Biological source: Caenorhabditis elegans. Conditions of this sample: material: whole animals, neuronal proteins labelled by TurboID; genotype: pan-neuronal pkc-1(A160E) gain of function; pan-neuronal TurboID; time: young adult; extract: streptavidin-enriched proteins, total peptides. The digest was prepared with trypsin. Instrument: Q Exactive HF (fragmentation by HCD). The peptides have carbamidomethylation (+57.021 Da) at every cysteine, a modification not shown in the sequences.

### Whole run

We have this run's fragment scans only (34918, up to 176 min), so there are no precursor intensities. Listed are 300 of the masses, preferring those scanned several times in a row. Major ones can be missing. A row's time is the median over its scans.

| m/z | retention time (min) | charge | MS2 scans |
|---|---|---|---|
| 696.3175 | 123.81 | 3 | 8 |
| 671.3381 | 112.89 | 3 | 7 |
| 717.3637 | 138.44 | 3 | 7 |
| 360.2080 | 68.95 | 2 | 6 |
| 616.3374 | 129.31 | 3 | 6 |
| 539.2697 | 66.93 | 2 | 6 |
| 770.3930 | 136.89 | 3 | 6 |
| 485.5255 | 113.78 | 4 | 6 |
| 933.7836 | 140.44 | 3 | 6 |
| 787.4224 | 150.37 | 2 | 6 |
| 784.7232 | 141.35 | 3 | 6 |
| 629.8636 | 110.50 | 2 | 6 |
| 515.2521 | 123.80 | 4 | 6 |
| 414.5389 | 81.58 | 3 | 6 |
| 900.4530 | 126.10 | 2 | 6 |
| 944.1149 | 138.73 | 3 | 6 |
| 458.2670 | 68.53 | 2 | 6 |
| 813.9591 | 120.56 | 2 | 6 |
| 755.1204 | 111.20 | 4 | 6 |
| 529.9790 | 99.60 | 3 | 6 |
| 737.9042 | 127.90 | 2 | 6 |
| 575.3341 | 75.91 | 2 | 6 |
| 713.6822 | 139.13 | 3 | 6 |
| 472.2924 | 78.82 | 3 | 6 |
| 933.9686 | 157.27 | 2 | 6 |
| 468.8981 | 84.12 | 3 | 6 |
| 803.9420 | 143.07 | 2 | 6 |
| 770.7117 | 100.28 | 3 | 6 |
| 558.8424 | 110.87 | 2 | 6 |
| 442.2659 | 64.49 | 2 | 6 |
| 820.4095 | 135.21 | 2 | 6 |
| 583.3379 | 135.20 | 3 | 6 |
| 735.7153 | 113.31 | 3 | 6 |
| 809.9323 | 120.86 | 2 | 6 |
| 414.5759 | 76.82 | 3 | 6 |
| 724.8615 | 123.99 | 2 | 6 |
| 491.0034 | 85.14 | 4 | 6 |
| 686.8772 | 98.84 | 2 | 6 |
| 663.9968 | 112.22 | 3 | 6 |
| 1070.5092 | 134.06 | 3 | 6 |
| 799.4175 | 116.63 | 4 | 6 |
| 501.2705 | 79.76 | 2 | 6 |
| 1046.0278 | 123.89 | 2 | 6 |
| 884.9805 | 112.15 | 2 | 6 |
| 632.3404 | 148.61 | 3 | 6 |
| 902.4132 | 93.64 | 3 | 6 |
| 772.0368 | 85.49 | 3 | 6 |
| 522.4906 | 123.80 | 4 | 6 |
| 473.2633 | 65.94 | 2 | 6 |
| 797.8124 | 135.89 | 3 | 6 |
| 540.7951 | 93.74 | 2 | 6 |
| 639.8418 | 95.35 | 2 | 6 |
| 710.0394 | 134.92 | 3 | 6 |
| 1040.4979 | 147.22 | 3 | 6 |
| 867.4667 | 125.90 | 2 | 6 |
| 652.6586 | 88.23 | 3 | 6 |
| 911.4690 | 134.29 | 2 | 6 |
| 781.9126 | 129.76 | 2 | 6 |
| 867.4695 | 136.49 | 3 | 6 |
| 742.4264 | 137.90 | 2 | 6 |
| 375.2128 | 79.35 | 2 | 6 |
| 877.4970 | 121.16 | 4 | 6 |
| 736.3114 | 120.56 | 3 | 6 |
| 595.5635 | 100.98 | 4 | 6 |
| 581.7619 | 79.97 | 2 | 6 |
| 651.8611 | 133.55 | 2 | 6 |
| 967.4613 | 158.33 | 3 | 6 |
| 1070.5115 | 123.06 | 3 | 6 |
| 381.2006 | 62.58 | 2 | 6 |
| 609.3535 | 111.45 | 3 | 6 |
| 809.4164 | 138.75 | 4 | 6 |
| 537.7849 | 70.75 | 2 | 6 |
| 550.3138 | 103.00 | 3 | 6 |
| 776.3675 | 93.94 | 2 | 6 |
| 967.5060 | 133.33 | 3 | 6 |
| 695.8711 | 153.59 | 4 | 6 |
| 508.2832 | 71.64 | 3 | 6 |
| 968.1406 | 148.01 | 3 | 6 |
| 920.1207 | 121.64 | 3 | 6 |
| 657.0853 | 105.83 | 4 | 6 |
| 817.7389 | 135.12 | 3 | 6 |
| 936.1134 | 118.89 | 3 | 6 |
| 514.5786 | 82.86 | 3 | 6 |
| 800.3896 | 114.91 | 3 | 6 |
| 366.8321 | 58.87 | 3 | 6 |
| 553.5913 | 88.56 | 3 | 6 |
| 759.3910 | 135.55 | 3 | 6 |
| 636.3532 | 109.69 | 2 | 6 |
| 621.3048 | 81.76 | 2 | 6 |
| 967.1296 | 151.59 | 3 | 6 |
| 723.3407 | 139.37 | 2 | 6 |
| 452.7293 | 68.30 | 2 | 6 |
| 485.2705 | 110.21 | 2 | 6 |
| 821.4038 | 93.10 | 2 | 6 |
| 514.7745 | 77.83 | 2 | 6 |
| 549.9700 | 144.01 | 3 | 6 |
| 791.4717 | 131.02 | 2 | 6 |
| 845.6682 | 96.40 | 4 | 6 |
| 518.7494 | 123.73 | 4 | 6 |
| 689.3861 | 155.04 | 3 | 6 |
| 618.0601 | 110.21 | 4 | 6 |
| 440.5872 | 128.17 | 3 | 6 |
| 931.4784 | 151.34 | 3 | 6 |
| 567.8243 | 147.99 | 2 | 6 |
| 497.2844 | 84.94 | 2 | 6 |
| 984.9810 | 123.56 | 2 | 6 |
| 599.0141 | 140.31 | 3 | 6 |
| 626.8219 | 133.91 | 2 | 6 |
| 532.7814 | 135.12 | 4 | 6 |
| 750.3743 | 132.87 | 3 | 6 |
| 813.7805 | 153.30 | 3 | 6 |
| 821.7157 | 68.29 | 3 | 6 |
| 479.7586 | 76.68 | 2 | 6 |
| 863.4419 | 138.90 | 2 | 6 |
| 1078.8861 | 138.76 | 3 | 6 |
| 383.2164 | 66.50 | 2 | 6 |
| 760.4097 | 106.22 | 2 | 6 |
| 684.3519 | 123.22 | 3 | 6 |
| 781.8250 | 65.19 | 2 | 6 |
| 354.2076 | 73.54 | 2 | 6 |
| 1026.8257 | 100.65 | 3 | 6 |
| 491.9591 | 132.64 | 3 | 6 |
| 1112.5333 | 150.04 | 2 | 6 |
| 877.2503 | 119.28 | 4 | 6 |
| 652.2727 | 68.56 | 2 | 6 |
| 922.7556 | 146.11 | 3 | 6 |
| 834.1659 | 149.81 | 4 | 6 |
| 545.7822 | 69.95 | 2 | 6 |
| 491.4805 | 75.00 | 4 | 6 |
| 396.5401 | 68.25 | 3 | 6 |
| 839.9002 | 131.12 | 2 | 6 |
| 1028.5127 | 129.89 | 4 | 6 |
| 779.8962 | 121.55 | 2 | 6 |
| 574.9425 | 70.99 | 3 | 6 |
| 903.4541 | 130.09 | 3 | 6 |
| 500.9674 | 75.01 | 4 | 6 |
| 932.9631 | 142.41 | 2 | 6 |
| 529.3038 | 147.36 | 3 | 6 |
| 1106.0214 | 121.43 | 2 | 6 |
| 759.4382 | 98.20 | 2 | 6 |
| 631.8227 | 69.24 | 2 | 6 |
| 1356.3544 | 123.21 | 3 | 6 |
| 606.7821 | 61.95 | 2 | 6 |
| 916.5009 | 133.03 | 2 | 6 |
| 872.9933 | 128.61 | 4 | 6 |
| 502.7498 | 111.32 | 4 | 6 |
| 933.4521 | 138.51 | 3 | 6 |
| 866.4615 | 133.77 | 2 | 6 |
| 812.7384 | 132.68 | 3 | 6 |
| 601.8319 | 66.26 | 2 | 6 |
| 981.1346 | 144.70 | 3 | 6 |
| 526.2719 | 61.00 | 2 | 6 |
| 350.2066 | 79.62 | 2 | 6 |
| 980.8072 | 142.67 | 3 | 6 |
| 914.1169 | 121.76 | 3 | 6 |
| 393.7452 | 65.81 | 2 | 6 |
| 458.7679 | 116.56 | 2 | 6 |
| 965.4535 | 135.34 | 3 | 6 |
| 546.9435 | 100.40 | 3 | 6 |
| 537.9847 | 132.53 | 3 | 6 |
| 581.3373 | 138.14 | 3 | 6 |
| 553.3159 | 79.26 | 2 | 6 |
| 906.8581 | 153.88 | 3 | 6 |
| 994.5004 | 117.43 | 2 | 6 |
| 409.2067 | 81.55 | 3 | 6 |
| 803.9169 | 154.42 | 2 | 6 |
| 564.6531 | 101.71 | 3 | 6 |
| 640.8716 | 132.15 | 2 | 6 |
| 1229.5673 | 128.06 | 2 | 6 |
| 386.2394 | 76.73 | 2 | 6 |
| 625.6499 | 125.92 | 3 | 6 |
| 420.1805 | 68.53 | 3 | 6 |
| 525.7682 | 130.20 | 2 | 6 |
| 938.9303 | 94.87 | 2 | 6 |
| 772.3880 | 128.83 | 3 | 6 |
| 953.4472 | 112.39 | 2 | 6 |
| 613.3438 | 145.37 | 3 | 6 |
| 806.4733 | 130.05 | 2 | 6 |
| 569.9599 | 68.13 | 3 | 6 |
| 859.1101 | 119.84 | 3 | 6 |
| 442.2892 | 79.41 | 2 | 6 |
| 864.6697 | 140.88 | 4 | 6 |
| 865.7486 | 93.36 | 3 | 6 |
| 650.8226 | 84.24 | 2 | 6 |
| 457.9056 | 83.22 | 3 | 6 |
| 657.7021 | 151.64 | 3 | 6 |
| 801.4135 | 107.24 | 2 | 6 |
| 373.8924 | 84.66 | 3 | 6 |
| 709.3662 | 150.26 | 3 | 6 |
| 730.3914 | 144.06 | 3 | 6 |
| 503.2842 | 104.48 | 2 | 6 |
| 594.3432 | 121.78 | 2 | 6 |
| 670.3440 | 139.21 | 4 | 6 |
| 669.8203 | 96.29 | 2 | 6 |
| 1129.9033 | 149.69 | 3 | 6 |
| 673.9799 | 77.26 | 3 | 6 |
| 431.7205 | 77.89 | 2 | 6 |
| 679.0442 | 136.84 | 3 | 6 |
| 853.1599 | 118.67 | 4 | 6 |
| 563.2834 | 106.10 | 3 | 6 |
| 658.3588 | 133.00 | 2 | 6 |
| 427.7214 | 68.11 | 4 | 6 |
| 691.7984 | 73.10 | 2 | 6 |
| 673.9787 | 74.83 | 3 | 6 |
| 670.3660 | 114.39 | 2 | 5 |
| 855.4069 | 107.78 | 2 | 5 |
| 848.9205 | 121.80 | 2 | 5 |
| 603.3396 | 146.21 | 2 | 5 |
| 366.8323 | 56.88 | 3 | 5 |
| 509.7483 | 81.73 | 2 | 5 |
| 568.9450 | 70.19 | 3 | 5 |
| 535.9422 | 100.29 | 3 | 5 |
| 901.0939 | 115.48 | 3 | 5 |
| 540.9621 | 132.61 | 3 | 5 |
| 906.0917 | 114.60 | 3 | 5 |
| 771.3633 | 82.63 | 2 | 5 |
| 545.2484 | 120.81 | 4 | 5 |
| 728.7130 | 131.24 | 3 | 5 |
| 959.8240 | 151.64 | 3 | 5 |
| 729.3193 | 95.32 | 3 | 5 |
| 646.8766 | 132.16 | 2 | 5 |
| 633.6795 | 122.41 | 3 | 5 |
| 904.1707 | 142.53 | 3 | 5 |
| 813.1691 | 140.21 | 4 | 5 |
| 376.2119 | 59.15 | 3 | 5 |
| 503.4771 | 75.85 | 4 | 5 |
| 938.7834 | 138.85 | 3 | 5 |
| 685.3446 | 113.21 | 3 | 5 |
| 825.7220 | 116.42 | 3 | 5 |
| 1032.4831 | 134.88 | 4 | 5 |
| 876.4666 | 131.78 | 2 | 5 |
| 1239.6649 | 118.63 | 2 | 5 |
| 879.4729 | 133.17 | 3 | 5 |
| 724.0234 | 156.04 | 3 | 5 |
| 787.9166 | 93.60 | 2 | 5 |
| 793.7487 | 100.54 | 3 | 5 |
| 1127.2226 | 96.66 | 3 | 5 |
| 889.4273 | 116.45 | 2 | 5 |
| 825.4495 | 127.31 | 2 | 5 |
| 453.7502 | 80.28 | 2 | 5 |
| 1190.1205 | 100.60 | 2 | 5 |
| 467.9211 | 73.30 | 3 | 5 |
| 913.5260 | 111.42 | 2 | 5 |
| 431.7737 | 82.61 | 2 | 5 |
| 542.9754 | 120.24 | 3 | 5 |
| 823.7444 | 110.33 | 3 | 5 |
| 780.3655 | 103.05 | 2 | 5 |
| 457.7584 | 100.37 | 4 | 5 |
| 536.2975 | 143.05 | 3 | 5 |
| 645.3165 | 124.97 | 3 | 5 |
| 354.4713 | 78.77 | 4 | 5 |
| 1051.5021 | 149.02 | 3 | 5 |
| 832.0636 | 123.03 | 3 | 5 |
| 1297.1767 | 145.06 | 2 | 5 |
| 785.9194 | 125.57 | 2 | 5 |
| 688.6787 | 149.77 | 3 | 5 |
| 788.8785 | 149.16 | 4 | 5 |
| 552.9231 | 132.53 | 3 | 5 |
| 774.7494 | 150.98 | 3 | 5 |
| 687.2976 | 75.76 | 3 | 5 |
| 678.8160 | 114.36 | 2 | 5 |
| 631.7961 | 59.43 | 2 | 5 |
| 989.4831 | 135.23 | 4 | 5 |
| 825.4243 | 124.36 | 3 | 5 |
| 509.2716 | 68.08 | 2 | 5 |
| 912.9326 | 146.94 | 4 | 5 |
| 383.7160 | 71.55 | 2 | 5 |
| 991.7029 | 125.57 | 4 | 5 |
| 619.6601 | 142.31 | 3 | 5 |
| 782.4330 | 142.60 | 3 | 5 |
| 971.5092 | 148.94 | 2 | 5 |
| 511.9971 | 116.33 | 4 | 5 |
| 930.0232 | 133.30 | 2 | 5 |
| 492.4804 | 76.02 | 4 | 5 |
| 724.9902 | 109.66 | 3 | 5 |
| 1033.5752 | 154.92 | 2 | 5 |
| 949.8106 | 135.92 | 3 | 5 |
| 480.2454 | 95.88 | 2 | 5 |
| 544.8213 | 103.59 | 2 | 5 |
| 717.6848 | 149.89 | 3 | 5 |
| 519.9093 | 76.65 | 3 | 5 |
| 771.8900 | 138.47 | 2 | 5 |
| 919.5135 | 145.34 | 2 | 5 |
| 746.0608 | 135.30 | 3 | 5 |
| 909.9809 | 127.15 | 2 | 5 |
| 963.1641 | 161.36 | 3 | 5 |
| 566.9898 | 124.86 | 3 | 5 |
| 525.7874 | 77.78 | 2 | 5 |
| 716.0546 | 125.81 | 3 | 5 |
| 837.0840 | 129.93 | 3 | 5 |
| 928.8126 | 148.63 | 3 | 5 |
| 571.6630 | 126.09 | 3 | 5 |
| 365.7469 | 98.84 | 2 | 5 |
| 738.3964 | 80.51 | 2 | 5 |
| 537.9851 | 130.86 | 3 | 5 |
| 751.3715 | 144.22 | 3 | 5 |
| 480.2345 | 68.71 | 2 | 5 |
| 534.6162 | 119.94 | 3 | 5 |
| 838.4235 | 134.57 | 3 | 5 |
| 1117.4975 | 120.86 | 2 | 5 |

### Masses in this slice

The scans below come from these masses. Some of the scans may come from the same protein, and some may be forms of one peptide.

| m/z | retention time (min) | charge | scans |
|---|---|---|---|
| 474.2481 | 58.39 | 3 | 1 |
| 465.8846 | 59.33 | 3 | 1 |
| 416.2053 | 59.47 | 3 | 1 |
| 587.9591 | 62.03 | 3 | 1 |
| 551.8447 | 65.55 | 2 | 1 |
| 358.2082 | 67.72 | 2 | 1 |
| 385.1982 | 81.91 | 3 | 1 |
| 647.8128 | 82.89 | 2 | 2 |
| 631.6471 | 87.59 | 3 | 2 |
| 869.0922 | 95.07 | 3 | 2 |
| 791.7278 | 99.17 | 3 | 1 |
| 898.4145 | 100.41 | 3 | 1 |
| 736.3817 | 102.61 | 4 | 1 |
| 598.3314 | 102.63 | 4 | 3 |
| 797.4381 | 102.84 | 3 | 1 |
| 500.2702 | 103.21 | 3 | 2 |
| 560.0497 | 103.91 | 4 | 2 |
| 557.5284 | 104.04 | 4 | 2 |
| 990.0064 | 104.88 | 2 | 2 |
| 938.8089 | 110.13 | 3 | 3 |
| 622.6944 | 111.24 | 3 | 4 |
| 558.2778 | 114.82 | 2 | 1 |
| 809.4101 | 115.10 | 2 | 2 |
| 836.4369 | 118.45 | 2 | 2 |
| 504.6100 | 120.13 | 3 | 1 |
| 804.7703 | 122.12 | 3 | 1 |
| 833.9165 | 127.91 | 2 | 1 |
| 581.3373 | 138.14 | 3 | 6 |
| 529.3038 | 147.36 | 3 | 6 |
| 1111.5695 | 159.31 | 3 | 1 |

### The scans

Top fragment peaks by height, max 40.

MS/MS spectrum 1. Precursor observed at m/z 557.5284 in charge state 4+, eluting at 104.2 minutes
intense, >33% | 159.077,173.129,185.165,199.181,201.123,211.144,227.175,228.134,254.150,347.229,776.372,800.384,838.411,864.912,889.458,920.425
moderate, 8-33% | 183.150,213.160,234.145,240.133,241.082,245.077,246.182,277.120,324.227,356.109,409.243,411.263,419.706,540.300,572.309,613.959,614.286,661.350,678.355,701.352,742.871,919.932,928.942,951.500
Suggested sequence: ASLVQEDEFEKIHEYYVK (very strong)
Protein: Arrestin C-terminal-like domain-containing protein (arrd-25, Q17624)
Annotated peaks: b2 at 159.077, y2 at 246.182, b3-H2O at 254.150, y3 at 409.243, y6(2+) at 419.706, y8(2+) at 540.300, y4 at 572.309, y10(2+) at 678.355, y5 at 701.352, y11(2+) at 742.871, y12(2+) at 800.384, y6 at 838.411, y13(2+) at 864.912, y14-H2O(2+) at 919.932, y14-NH3(2+) at 920.425, y14(2+) at 928.942, y7 at 951.500

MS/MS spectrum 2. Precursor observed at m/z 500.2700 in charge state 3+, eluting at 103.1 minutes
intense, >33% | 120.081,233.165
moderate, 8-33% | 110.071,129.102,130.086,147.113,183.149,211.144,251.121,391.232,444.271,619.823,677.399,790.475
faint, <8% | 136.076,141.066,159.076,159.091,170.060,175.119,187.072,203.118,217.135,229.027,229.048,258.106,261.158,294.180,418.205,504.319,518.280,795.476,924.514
Suggested sequence: FIGEQEYKLPFK (very strong)
Protein: Galectin (lec-5, G5EFI4)
Annotated peaks: imm(F) at 120.081, y1-H2O at 129.102, y1-NH3 at 130.086, imm(Y) at 136.076, y1 at 147.113, int. GE-CO at 159.076, int. LP-CO at 183.149, int. GE at 187.072, int. LP at 211.144, a2 at 233.165, int. EQ at 258.106, b2 at 261.158, y2 at 294.180, y3 at 391.232, y4 at 504.319, y8-NH3(2+) at 518.280, y10(2+) at 619.823, y6 at 795.476, y7 at 924.514

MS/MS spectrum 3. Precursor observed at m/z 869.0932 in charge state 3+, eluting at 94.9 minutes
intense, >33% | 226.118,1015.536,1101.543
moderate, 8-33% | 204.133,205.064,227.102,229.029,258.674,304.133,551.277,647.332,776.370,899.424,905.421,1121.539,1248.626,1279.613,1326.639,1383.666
Suggested sequence: DKSNTLESFVTGPQPVEEADEKGK (strong)
Protein: Arrestin C-terminal-like domain-containing protein (arrd-25, Q17624)
Annotated peaks: y2 at 204.133, b2-H2O at 226.118, b2-NH3 at 227.102, y10(2+) at 551.277, y6 at 647.332, y7 at 776.370, y8 at 905.421, y10 at 1101.543, b10 at 1121.539, b12 at 1279.613, y12 at 1326.639, y13 at 1383.666

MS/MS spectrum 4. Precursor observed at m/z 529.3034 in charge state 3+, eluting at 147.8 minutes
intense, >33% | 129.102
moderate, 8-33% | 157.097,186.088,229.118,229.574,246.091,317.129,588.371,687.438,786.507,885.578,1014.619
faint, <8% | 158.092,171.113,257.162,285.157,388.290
Suggested sequence: GVMNAVEVVVAELKK (very strong)
Protein: Chaperonin homolog Hsp-60, mitochondrial (hsp-60, P50140)
Annotated peaks: a2 at 129.102, b2 at 157.097, int. NA-CO at 158.092, int. AV at 171.113, int. NA at 186.088, int. VE at 229.118, int. MN at 246.091, int. NAV at 285.157, int. MNA at 317.129, y3 at 388.290, y5 at 588.371, y6 at 687.438, y7 at 786.507, y8 at 885.578, y9 at 1014.619

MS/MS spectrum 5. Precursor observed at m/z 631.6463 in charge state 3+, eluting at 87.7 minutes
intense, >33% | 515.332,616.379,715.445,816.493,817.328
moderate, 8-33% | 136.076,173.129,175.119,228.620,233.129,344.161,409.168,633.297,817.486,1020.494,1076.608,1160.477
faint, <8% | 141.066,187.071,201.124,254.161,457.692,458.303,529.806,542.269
Suggested sequence: RPSSNCDPYTVTGALVR (very strong)
Protein: Glutamine synthetase (gln-3, Q9U307)
Annotated peaks: imm(Y) at 136.076, int. TV-CO at 173.129, y1 at 175.119, int. TV at 201.124, b2 at 254.161, b7(2+) at 409.168, b8(2+) at 457.692, y4 at 458.303, y5 at 515.332, y10-H2O(2+) at 529.806, b5 at 542.269, y6 at 616.379, y7 at 715.445, y8 at 816.493, b7 at 817.328, y10 at 1076.608, b10-H2O at 1160.477

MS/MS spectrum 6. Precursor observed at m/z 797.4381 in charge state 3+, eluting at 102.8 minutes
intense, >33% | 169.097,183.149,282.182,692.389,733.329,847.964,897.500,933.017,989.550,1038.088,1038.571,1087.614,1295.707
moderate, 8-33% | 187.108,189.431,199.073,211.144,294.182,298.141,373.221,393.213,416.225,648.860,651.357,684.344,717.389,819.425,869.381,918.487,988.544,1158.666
Suggested sequence: VSEPLAVGQTIHAVGTLSEKPTR (very strong)
Protein: Galectin (lec-5, G5EFI4)
Annotated peaks: b2-H2O at 169.097, int. PL-CO at 183.149, b2 at 187.108, int. PL at 211.144, int. PLA at 282.182, b3-H2O at 298.141, y3 at 373.221, y20(3+) at 692.389, y6 at 717.389, y16(2+) at 847.964, y17(2+) at 897.500, y18(2+) at 933.017, y9 at 988.544, y19(2+) at 989.550, y20(2+) at 1038.088, y10 at 1087.614, y12 at 1295.707

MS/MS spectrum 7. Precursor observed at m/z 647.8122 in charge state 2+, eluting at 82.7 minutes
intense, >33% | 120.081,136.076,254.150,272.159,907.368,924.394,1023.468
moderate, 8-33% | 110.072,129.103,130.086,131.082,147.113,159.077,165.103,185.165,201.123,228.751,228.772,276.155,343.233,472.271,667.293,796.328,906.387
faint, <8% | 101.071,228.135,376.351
Suggested sequence: ASLVQEDEFEK (very strong)
Protein: Arrestin C-terminal-like domain-containing protein (arrd-25, Q17624)
Annotated peaks: imm(Q) at 101.071, imm(F) at 120.081, y1-H2O at 129.103, y1-NH3 at 130.086, a2 at 131.082, y1 at 147.113, b2 at 159.077, int. SL at 201.123, int. VQ at 228.135, b3-H2O at 254.150, b3 at 272.159, y2 at 276.155, y5 at 667.293, y6 at 796.328, y7-H2O at 906.387, y7-NH3 at 907.368, y7 at 924.394, y8 at 1023.468

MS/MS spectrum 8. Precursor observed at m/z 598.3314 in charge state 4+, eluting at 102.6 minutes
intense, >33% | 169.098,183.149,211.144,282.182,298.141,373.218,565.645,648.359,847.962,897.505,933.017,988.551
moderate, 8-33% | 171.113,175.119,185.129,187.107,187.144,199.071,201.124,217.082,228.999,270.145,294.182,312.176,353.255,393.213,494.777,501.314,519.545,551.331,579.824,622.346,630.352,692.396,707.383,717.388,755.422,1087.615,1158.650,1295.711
The same neutral mass as scan 6, at another charge and at about the same time. Shared peaks include that scan's y6, y9, y10, y12, y16(2+), y17(2+), y18(2+) and y20(3+).
Suggested sequence: VSEPLAVGQTIHAVGTLSEKPTR (very strong)
Protein: Galectin (lec-5, G5EFI4)
Annotated peaks: b2-H2O at 169.098, int. AV at 171.113, y1 at 175.119, int. PL-CO at 183.149, int. LA at 185.129, b2 at 187.107, int. SE-H2O at 199.071, int. LS at 201.124, int. PL at 211.144, int. SE at 217.082, int. PLA at 282.182, b3-H2O at 298.141, y3 at 373.218, y9(2+) at 494.777, y4 at 501.314, y20(4+) at 519.545, y16(3+) at 565.645, y11(2+) at 579.824, y18(3+) at 622.346, y5 at 630.352, y12(2+) at 648.359, y20(3+) at 692.396, y6 at 717.388, y14(2+) at 755.422, y16(2+) at 847.962, y17(2+) at 897.505, y18(2+) at 933.017, y9 at 988.551, y10 at 1087.615, y11 at 1158.650, y12 at 1295.711

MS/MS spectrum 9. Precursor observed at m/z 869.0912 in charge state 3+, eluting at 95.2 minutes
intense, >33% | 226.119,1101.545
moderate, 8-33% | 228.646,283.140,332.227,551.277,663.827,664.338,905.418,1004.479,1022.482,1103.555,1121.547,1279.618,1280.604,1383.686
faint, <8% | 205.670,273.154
The same precursor as scan 3 and at about the same time. The peaks in common include scan 3's b10, b12, y8, y10, y10(2+) and y13.
Suggested sequence: DKSNTLESFVTGPQPVEEADEKGK (strong)
Protein: Arrestin C-terminal-like domain-containing protein (arrd-25, Q17624)
Annotated peaks: b2-H2O at 226.119, int. GPQ at 283.140, y3 at 332.227, y10(2+) at 551.277, y12(2+) at 663.827, y8 at 905.418, y9 at 1004.479, b9 at 1022.482, y10 at 1101.545, b10-H2O at 1103.555, b10 at 1121.547, b12 at 1279.618, y13 at 1383.686

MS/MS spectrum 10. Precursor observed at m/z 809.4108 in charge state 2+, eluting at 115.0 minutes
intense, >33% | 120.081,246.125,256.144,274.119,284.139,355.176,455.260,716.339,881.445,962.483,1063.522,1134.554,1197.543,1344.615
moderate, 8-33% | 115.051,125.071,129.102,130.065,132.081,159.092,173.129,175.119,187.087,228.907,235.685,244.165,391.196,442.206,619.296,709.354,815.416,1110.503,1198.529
Suggested sequence: LSPWATFVTCPNPK (very strong)
Protein: 1,4-alpha-glucan branching enzyme (CELE_T04A8.7, Q22137)
Annotated peaks: imm(F) at 120.081, y1-H2O at 129.102, imm(W) at 159.092, a2 at 173.129, y2 at 244.165, int. PWA at 355.176, int. SPWA at 442.206, y4 at 455.260, y12(2+) at 709.354, y6 at 716.339, y7 at 815.416, y8 at 962.483, y9 at 1063.522, y10 at 1134.554

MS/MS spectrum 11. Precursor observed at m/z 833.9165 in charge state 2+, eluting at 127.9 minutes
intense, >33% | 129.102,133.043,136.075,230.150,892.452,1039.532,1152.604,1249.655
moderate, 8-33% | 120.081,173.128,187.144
Suggested sequence: AVCSPLFETTWLSR (strong)
Protein: GCS light chain (gclm-1, A9CZN9)
Annotated peaks: imm(F) at 120.081, imm(C(cam)) at 133.043, y7 at 892.452, y8 at 1039.532, y9 at 1152.604, y10 at 1249.655

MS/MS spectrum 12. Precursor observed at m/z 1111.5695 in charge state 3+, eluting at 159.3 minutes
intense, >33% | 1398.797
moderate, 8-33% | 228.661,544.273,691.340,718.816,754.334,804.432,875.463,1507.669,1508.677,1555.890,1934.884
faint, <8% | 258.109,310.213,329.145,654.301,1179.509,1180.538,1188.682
Suggested sequence: AFITHGGYNSMQEAISAGVPLVTIALFGDQPK (strong)
Protein: UDP-glucuronosyltransferase (ugt-62, Q21603)
Annotated peaks: int. QE at 258.109, int. VPL at 310.213, int. QEA at 329.145, y5 at 544.273, b12(2+) at 654.301, y6 at 691.340, b13(2+) at 718.816, b14(2+) at 754.334, y7 at 804.432, y8 at 875.463, b11 at 1179.509, y11 at 1188.682, y13 at 1398.797, b14 at 1507.669, b14 13C at 1508.677, b19 at 1934.884

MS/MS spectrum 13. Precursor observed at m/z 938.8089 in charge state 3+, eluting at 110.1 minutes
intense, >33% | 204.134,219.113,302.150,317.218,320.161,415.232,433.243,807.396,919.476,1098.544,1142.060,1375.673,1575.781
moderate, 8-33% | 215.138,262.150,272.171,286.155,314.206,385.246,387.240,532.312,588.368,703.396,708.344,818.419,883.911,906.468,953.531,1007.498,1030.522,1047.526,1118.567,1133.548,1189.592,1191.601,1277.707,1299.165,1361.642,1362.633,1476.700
Suggested sequence: AFTLVSPSEGHIVTGEAAQTDDSAILGK (very strong)
Protein: Arrestin C-terminal-like domain-containing protein (arrd-25, Q17624)
Annotated peaks: y2 at 204.134, int. TL at 215.138, b2 at 219.113, b3-H2O at 302.150, int. TLV at 314.206, y3 at 317.218, b3 at 320.161, int. SAIL at 385.246, b4-H2O at 415.232, b4 at 433.243, b5 at 532.312, y6 at 588.368, y7 at 703.396, y8 at 818.419, y9 at 919.476, y10 at 1047.526, y22(2+) at 1098.544, y11 at 1118.567, y23-NH3(2+) at 1133.548, y23(2+) at 1142.060, y12 at 1189.592, y24(2+) at 1191.601, y14 at 1375.673, y15 at 1476.700, y16 at 1575.781

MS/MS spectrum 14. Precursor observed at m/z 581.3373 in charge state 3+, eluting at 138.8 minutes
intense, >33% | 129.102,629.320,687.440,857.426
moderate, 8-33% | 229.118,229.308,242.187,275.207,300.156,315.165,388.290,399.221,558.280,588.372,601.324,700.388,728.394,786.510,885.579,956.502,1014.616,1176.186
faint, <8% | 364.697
Compared with scan 4, the neutral mass is about 156.10 Da heavier. Recurring here: that scan's y3, y5, y6, y7, y8 and y9.
Suggested sequence: RGVMNAVEVVVAELKK (very strong)
Protein: Chaperonin homolog Hsp-60, mitochondrial (hsp-60, P50140)
Annotated peaks: y1-H2O at 129.102, int. VE at 229.118, int. LK at 242.187, y2 at 275.207, int. AVE at 300.156, b6(2+) at 315.165, b7(2+) at 364.697, y3 at 388.290, int. AVEV at 399.221, b5 at 558.280, y5 at 588.372, a6 at 601.324, b6 at 629.320, y6 at 687.440, a7 at 700.388, b7 at 728.394, y7 at 786.510, b8 at 857.426, y8 at 885.579, b9 at 956.502, y9 at 1014.616

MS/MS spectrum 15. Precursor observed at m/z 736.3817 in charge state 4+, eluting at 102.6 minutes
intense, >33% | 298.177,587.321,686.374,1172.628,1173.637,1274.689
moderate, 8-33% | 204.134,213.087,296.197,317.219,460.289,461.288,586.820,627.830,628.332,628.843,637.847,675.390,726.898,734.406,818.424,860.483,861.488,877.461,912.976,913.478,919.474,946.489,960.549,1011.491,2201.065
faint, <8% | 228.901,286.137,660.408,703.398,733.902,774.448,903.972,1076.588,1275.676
Against scan 13, this peptide measures about 128.09 Da heavier. Shared peaks include that scan's y2, y3, y7, y8 and y9. Moved by the same mass: that scan's b5 to 660.408 (b6 here).
Suggested sequence: KAFTLVSPSEGHIVTGEAAQTDDSAILGK (strong)
Protein: Arrestin C-terminal-like domain-containing protein (arrd-25, Q17624)
Annotated peaks: y2 at 204.134, y3 at 317.219, b12(2+) at 627.830, b12(2+) 13C at 628.332, b6 at 660.408, y7-NH3 at 686.374, y7 at 703.398, b14(2+) at 733.902, b14(2+) 13C at 734.406, y8 at 818.424, b17(2+) at 877.461, b18-H2O(2+) at 903.972, b18(2+) at 912.976, y18(2+) at 913.478, y9 at 919.474

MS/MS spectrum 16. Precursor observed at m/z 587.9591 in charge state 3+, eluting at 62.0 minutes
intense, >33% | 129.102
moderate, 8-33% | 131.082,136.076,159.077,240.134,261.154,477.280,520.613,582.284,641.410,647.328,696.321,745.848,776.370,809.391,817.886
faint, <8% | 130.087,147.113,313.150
Suggested sequence: KEIEDETDRVTGQNK (weak)
Protein: Dynamin (dyn-1, P39055), if the peptide is right
Annotated peaks: y1-H2O at 129.102, y1-NH3 at 130.087, y2(2+) at 131.082, y1 at 147.113, b2-H2O at 240.134, y2 at 261.154, parent-NH3(3+) at 582.284, y12(2+) at 696.321

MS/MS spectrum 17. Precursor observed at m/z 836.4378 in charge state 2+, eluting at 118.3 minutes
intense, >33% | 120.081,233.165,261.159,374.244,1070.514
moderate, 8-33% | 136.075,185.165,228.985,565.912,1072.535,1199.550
Suggested sequence: LFLVEPSGLNYEYK (strong)
Protein: Proteasome subunit alpha type-3 (pas-7, Q09583)
Annotated peaks: imm(F) at 120.081, imm(Y) at 136.075, a2 at 233.165, b2 at 261.159, b3 at 374.244, y9 at 1070.514, y10 at 1199.550

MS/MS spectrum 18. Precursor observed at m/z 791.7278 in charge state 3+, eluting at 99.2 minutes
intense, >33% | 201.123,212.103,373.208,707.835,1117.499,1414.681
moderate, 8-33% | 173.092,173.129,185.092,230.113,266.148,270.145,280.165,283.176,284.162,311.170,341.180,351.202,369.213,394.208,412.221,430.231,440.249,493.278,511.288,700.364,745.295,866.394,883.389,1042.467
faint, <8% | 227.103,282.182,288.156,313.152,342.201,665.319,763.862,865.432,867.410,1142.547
Suggested sequence: AASVTVISTEPSLPHSMYEPEK (strong)
Protein: Arrestin C-terminal-like domain-containing protein (arrd-25, Q17624)
Annotated peaks: int. VT-CO at 173.129, int. PS at 185.092, int. VT at 201.123, b3-H2O at 212.103, int. EP at 227.103, b3 at 230.113, int. SVT-H2O at 270.145, int. SVT at 288.156, b4-H2O at 311.170, y3 at 373.208, b5-H2O at 412.221, b5 at 430.231, b6-H2O at 511.288, y5 at 665.319, y12(2+) at 707.835, int. PHSMYE at 745.295, y15(2+) at 866.394, y7 at 883.389, y9 at 1117.499, y21-H2O(2+) at 1142.547, y12 at 1414.681

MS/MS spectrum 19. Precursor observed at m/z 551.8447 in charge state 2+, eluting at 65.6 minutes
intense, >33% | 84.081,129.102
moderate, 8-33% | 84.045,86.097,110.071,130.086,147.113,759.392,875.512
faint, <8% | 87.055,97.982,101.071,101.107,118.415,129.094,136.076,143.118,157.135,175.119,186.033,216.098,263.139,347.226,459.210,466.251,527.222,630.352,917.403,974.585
Suggested sequence: KVGTTGVITVK (strong)
Protein: Chaperonin homolog Hsp-60, mitochondrial (hsp-60, P50140)
Annotated peaks: imm(K-NH3) at 84.081, imm(L/I) at 86.097, a1 at 101.107, y1-H2O at 129.102, y1-NH3 at 130.086, y1 at 147.113, y3 at 347.226, y9 at 875.512, y10 at 974.585

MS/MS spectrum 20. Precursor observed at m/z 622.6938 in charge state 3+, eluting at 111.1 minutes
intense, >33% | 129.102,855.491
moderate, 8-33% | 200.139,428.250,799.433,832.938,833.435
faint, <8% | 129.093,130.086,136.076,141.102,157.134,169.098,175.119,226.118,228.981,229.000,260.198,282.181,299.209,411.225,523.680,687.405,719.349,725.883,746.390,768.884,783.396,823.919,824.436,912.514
Suggested sequence: KISQVQDIVPALELANK (strong)
Protein: Chaperonin homolog Hsp-60, mitochondrial (hsp-60, P50140)
Annotated peaks: y1-H2O at 129.102, y1-NH3 at 130.086, int. PAL at 282.181, int. PALE at 411.225, y8(2+) at 428.250, y6 at 687.405, b7 at 799.433, y8 at 855.491, b8 at 912.514

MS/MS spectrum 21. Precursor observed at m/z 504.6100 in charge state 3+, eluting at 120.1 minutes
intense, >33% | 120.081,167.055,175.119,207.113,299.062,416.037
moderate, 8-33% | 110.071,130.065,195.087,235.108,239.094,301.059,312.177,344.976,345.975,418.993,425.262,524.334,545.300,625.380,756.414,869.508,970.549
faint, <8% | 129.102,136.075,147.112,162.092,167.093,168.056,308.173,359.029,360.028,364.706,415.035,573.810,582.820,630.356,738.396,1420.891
Suggested sequence: SFIGHTLMTVLHR (very strong)
Protein: UDP-glucuronosyltransferase (ugt-62, Q21603)
Annotated peaks: imm(H) at 110.071, imm(F) at 120.081, int. GH-CO at 167.093, y1 at 175.119, int. GH at 195.087, a2 at 207.113, b2 at 235.108, int. IGH at 308.173, y2 at 312.177, y3 at 425.262, y4 at 524.334, y9-H2O(2+) at 545.300, y10-H2O(2+) at 573.810, y10(2+) at 582.820, y5 at 625.380, y11-H2O(2+) at 630.356, b7-H2O at 738.396, b7 at 756.414, y7 at 869.508, y8 at 970.549

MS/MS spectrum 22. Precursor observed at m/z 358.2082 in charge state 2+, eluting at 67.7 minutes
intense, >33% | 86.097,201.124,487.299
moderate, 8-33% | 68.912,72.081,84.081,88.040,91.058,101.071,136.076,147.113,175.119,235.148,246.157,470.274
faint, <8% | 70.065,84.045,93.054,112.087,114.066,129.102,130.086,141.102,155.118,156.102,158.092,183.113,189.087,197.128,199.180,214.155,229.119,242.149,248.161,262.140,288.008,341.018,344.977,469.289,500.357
Suggested sequence: not identified

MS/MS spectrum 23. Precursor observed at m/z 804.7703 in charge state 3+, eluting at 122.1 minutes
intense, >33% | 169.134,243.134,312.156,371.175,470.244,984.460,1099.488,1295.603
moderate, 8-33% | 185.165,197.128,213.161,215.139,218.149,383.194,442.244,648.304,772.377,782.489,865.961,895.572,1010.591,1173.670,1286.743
Suggested sequence: CPLVIVNSNELYDLPRPTLAK (strong)
Protein: UDP-glucuronosyltransferase (ugt-62, Q21603)
Annotated peaks: y2 at 218.149, b3 at 371.175, b4 at 470.244, y7 at 782.489, y15(2+) at 865.961, y8 at 895.572, y9 at 1010.591, y10 at 1173.670, y11 at 1286.743
Another precursor seems to contribute: ELAPVDPDWFYTR (2+, m/z 804.89): b2 at 243.134, y5 at 772.377, y7 at 984.460, y8 at 1099.488, y10 at 1295.603

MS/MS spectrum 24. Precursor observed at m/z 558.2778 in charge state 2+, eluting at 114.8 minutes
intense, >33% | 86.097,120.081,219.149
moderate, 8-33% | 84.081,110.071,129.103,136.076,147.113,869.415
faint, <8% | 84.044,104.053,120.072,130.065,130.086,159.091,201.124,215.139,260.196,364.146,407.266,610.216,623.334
Suggested sequence: FVDMSEFIK (very strong)
Protein: Amidinotransferase (CELE_T22B7.3, Q23042)
Annotated peaks: imm(E-H2O) at 84.044, imm(K-NH3) at 84.081, imm(L/I) at 86.097, imm(M) at 104.053, imm(F) at 120.081, y1-H2O at 129.103, y1-NH3 at 130.086, y1 at 147.113, a2 at 219.149, y2 at 260.196, y3 at 407.266, y5 at 623.334, y7 at 869.415

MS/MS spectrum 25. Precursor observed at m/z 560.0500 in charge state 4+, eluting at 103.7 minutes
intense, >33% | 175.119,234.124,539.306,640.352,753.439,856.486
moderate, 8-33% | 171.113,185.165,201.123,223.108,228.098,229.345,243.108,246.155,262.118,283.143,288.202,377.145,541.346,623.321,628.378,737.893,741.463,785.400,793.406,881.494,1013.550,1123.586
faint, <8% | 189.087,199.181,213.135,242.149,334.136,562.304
Suggested sequence: LGTSYLQHTLNQQLTNHIR (very strong)
Protein: Dynamin (dyn-1, P39055)
Annotated peaks: b2 at 171.113, y1 at 175.119, int. TS at 189.087, y3(2+) at 213.135, int. LQ at 242.149, int. NQ at 243.108, y2 at 288.202, y4 at 539.306, y9(2+) at 562.304, y5-NH3 at 623.321, y5 at 640.352, y12(2+) at 737.893, y6 at 753.439, y13-NH3(2+) at 793.406, y7 at 881.494, y9 at 1123.586

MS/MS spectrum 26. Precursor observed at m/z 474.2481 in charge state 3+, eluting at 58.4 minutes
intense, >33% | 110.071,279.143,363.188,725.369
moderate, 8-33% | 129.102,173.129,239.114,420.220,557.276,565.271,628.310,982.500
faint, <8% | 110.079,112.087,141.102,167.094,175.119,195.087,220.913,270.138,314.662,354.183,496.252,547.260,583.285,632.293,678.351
Suggested sequence: HTTVGSIPAHSTGR (very strong)
Protein: Major facilitator superfamily (MFS) profile domain-containing protein (mct-6, O17328)
Annotated peaks: imm(H) at 110.071, imm(R-NH3) at 112.087, y1 at 175.119, b2 at 239.114, y5-H2O(2+) at 270.138, y5(2+) at 279.143, y6(2+) at 314.662, y7-H2O(2+) at 354.183, y7(2+) at 363.188, y4 at 420.220, b5 at 496.252, y5 at 557.276, b6-H2O at 565.271, b6 at 583.285, y6 at 628.310, b7-H2O at 678.351, y7 at 725.369, y10 at 982.500

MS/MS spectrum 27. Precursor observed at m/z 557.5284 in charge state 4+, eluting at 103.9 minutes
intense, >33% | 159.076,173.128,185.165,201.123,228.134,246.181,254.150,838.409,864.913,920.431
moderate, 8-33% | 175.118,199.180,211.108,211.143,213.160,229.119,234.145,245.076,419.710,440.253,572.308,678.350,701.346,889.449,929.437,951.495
The same precursor as scan 1 and at about the same time. Recurring here: that scan's y2, y4, y5, y6, y6(2+), y7, y10(2+) and y13(2+).
Suggested sequence: ASLVQEDEFEKIHEYYVK (strong)
Protein: Arrestin C-terminal-like domain-containing protein (arrd-25, Q17624)
Annotated peaks: b2 at 159.076, int. SL-CO at 173.128, int. LV-CO at 185.165, int. SL at 201.123, int. LV at 213.160, int. VQ at 228.134, int. ED at 245.076, y2 at 246.181, b3-H2O at 254.150, y6(2+) at 419.710, y4 at 572.308, y10(2+) at 678.350, y5 at 701.346, y6 at 838.409, y13(2+) at 864.913, y14-NH3(2+) at 920.431, y7 at 951.495

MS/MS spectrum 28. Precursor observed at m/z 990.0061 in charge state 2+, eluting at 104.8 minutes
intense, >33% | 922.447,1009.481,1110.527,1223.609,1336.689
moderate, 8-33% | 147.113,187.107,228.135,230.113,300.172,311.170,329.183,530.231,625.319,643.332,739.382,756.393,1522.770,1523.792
Suggested sequence: unknown

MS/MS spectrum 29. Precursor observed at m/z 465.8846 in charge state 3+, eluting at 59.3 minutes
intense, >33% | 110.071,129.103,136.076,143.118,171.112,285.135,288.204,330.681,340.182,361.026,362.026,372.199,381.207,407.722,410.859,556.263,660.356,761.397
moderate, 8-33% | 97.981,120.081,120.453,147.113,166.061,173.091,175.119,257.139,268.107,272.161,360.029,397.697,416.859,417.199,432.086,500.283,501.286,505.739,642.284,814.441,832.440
Suggested sequence: FHTTDDGYAGRR (strong)
Protein: 1,4-alpha-glucan branching enzyme (CELE_T04A8.7, Q22137)
Annotated peaks: imm(H) at 110.071, imm(F) at 120.081, imm(Y) at 136.076, y1 at 175.119, a2 at 257.139, b2 at 285.135, y6(2+) at 340.182, y7(2+) at 397.697, y11(3+) at 416.859, y9(2+) at 505.739, y10(2+) at 556.263

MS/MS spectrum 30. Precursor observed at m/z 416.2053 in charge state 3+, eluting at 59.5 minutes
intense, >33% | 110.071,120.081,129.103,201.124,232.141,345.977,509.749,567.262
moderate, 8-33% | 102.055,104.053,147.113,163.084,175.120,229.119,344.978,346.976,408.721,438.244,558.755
Suggested sequence: LDSDRGEIEGR (very strong)
Protein: Pyridoxal-dependent decarboxylase domain-containing protein 1 (C14H10.3, B1Q254)
Annotated peaks: imm(E) at 102.055, y1 at 175.120, a2 at 201.124, b2 at 229.119, y2 at 232.141, y7(2+) at 408.721, y9(2+) at 509.749, y10-NH3(2+) at 558.755, y10(2+) at 567.262

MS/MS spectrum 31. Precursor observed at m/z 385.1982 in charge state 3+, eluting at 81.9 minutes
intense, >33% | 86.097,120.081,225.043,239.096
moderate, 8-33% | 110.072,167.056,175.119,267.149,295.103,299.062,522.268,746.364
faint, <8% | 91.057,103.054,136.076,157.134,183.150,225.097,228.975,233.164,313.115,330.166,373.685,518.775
Suggested sequence: FFISHPSYR (very strong)
Protein: Dynamin (dyn-1, P39055)
Annotated peaks: imm(L/I) at 86.097, imm(H) at 110.072, imm(F) at 120.081, imm(Y) at 136.076, y1 at 175.119, int. SH at 225.097, a2 at 267.149, y5(2+) at 330.166, y6(2+) at 373.685, y4 at 522.268, y6 at 746.364

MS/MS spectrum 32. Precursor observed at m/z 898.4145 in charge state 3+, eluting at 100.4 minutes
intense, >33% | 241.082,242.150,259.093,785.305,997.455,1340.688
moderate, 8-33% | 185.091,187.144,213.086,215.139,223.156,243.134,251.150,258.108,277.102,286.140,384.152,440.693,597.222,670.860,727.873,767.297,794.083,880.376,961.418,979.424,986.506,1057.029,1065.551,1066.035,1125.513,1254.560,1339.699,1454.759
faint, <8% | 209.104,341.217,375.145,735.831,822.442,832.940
Suggested sequence: HADGSESTLVQENTTTETVTTTLEE (strong)
Protein: Arrestin C-terminal-like domain-containing protein (arrd-25, Q17624)
Annotated peaks: int. TL-CO at 187.144, b2 at 209.104, int. TL at 215.139, int. LE at 243.134, int. QE at 258.108, y2-H2O at 259.093, y2 at 277.102, int. LVQ at 341.217, b8-H2O(2+) at 384.152, b9-H2O(2+) at 440.693, b6 at 597.222, b8-H2O at 767.297, b8 at 785.305, b9-H2O at 880.376, b10 at 997.455, b11 at 1125.513, b12 at 1254.560

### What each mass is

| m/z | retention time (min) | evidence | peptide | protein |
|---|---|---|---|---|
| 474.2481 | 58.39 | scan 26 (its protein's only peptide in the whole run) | HTTVGSIPAHSTGR | mct-6 (rests on one peptide) |
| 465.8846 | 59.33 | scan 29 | FHTTDDGYAGRR | 1,4-alpha-glucan branching enzyme (Q22137) |
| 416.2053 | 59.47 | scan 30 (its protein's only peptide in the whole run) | LDSDRGEIEGR | C14H10.3 (rests on one peptide) |
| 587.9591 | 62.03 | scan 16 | KEIEDETDRVTGQNK (uncertain) | dyn-1, if the peptide is right |
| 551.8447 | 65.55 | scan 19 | KVGTTGVITVK | hsp-60 |
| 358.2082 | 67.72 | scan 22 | not assigned | - |
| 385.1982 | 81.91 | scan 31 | FFISHPSYR | dyn-1 |
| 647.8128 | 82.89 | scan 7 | ASLVQEDEFEK | arrd-25 |
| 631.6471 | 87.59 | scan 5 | RPSSNCDPYTVTGALVR | gln-3 |
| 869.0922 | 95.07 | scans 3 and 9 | DKSNTLESFVTGPQPVEEADEKGK | arrd-25 |
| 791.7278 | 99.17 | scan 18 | AASVTVISTEPSLPHSMYEPEK | arrd-25 |
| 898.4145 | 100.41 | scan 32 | HADGSESTLVQENTTTETVTTTLEE | arrd-25 |
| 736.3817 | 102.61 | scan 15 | KAFTLVSPSEGHIVTGEAAQTDDSAILGK | arrd-25 |
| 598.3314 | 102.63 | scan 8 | VSEPLAVGQTIHAVGTLSEKPTR | lec-5 |
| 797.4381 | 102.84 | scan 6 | VSEPLAVGQTIHAVGTLSEKPTR | lec-5 |
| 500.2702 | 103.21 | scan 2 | FIGEQEYKLPFK | lec-5 |
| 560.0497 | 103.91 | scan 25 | LGTSYLQHTLNQQLTNHIR | dyn-1 |
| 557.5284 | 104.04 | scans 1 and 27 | ASLVQEDEFEKIHEYYVK | arrd-25 |
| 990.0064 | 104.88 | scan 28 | not assigned | - |
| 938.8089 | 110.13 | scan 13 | AFTLVSPSEGHIVTGEAAQTDDSAILGK | arrd-25 |
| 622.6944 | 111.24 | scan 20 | KISQVQDIVPALELANK | hsp-60 |
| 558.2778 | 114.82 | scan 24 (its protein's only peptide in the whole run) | FVDMSEFIK | Amidinotransferase (Q23042) (rests on one peptide) |
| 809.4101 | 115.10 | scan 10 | LSPWATFVTCPNPK | 1,4-alpha-glucan branching enzyme (Q22137) |
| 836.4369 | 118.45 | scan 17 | LFLVEPSGLNYEYK | pas-7 |
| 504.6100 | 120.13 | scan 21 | SFIGHTLMTVLHR | ugt-62 |
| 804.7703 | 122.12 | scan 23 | CPLVIVNSNELYDLPRPTLAK | ugt-62 |
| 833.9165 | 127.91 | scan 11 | AVCSPLFETTWLSR | gclm-1 |
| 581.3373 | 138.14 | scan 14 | RGVMNAVEVVVAELKK | hsp-60 |
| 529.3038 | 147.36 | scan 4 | GVMNAVEVVVAELKK | hsp-60 |
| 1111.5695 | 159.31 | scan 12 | AFITHGGYNSMQEAISAGVPLVTIALFGDQPK | ugt-62 |

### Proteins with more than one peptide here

- Scans 1, 3, 7, 9, 13, 15, 18, 27 and 32: 7 peptides of Arrestin C-terminal-like domain-containing protein (arrd-25, Q17624). These scans cover residues 127-173, 342-365, 390-411 and 560-584 of its 584 residues.
- Scans 2, 6 and 8: 2 peptides of Galectin (lec-5, G5EFI4). These scans cover residues 32-43 and 46-68 of its 314 residues.
- Scans 4, 14, 19 and 20: 4 peptides of Chaperonin homolog Hsp-60, mitochondrial (hsp-60, P50140). These scans cover residues 133-148, 183-193 and 241-257 of its 568 residues.
- Scans 10 and 29: 2 peptides of 1,4-alpha-glucan branching enzyme (CELE_T04A8.7, Q22137). These scans cover residues 136-149 and 650-661 of its 681 residues.
- Scans 12, 21 and 23: 3 peptides of UDP-glucuronosyltransferase (ugt-62, Q21603). These scans cover residues 207-219, 249-269 and 370-401 of its 531 residues.
- Scans 25 and 31: 2 peptides of Dynamin (dyn-1, P39055). These scans cover residues 260-268 and 274-292 of its 830 residues. Scan 16 may belong here too.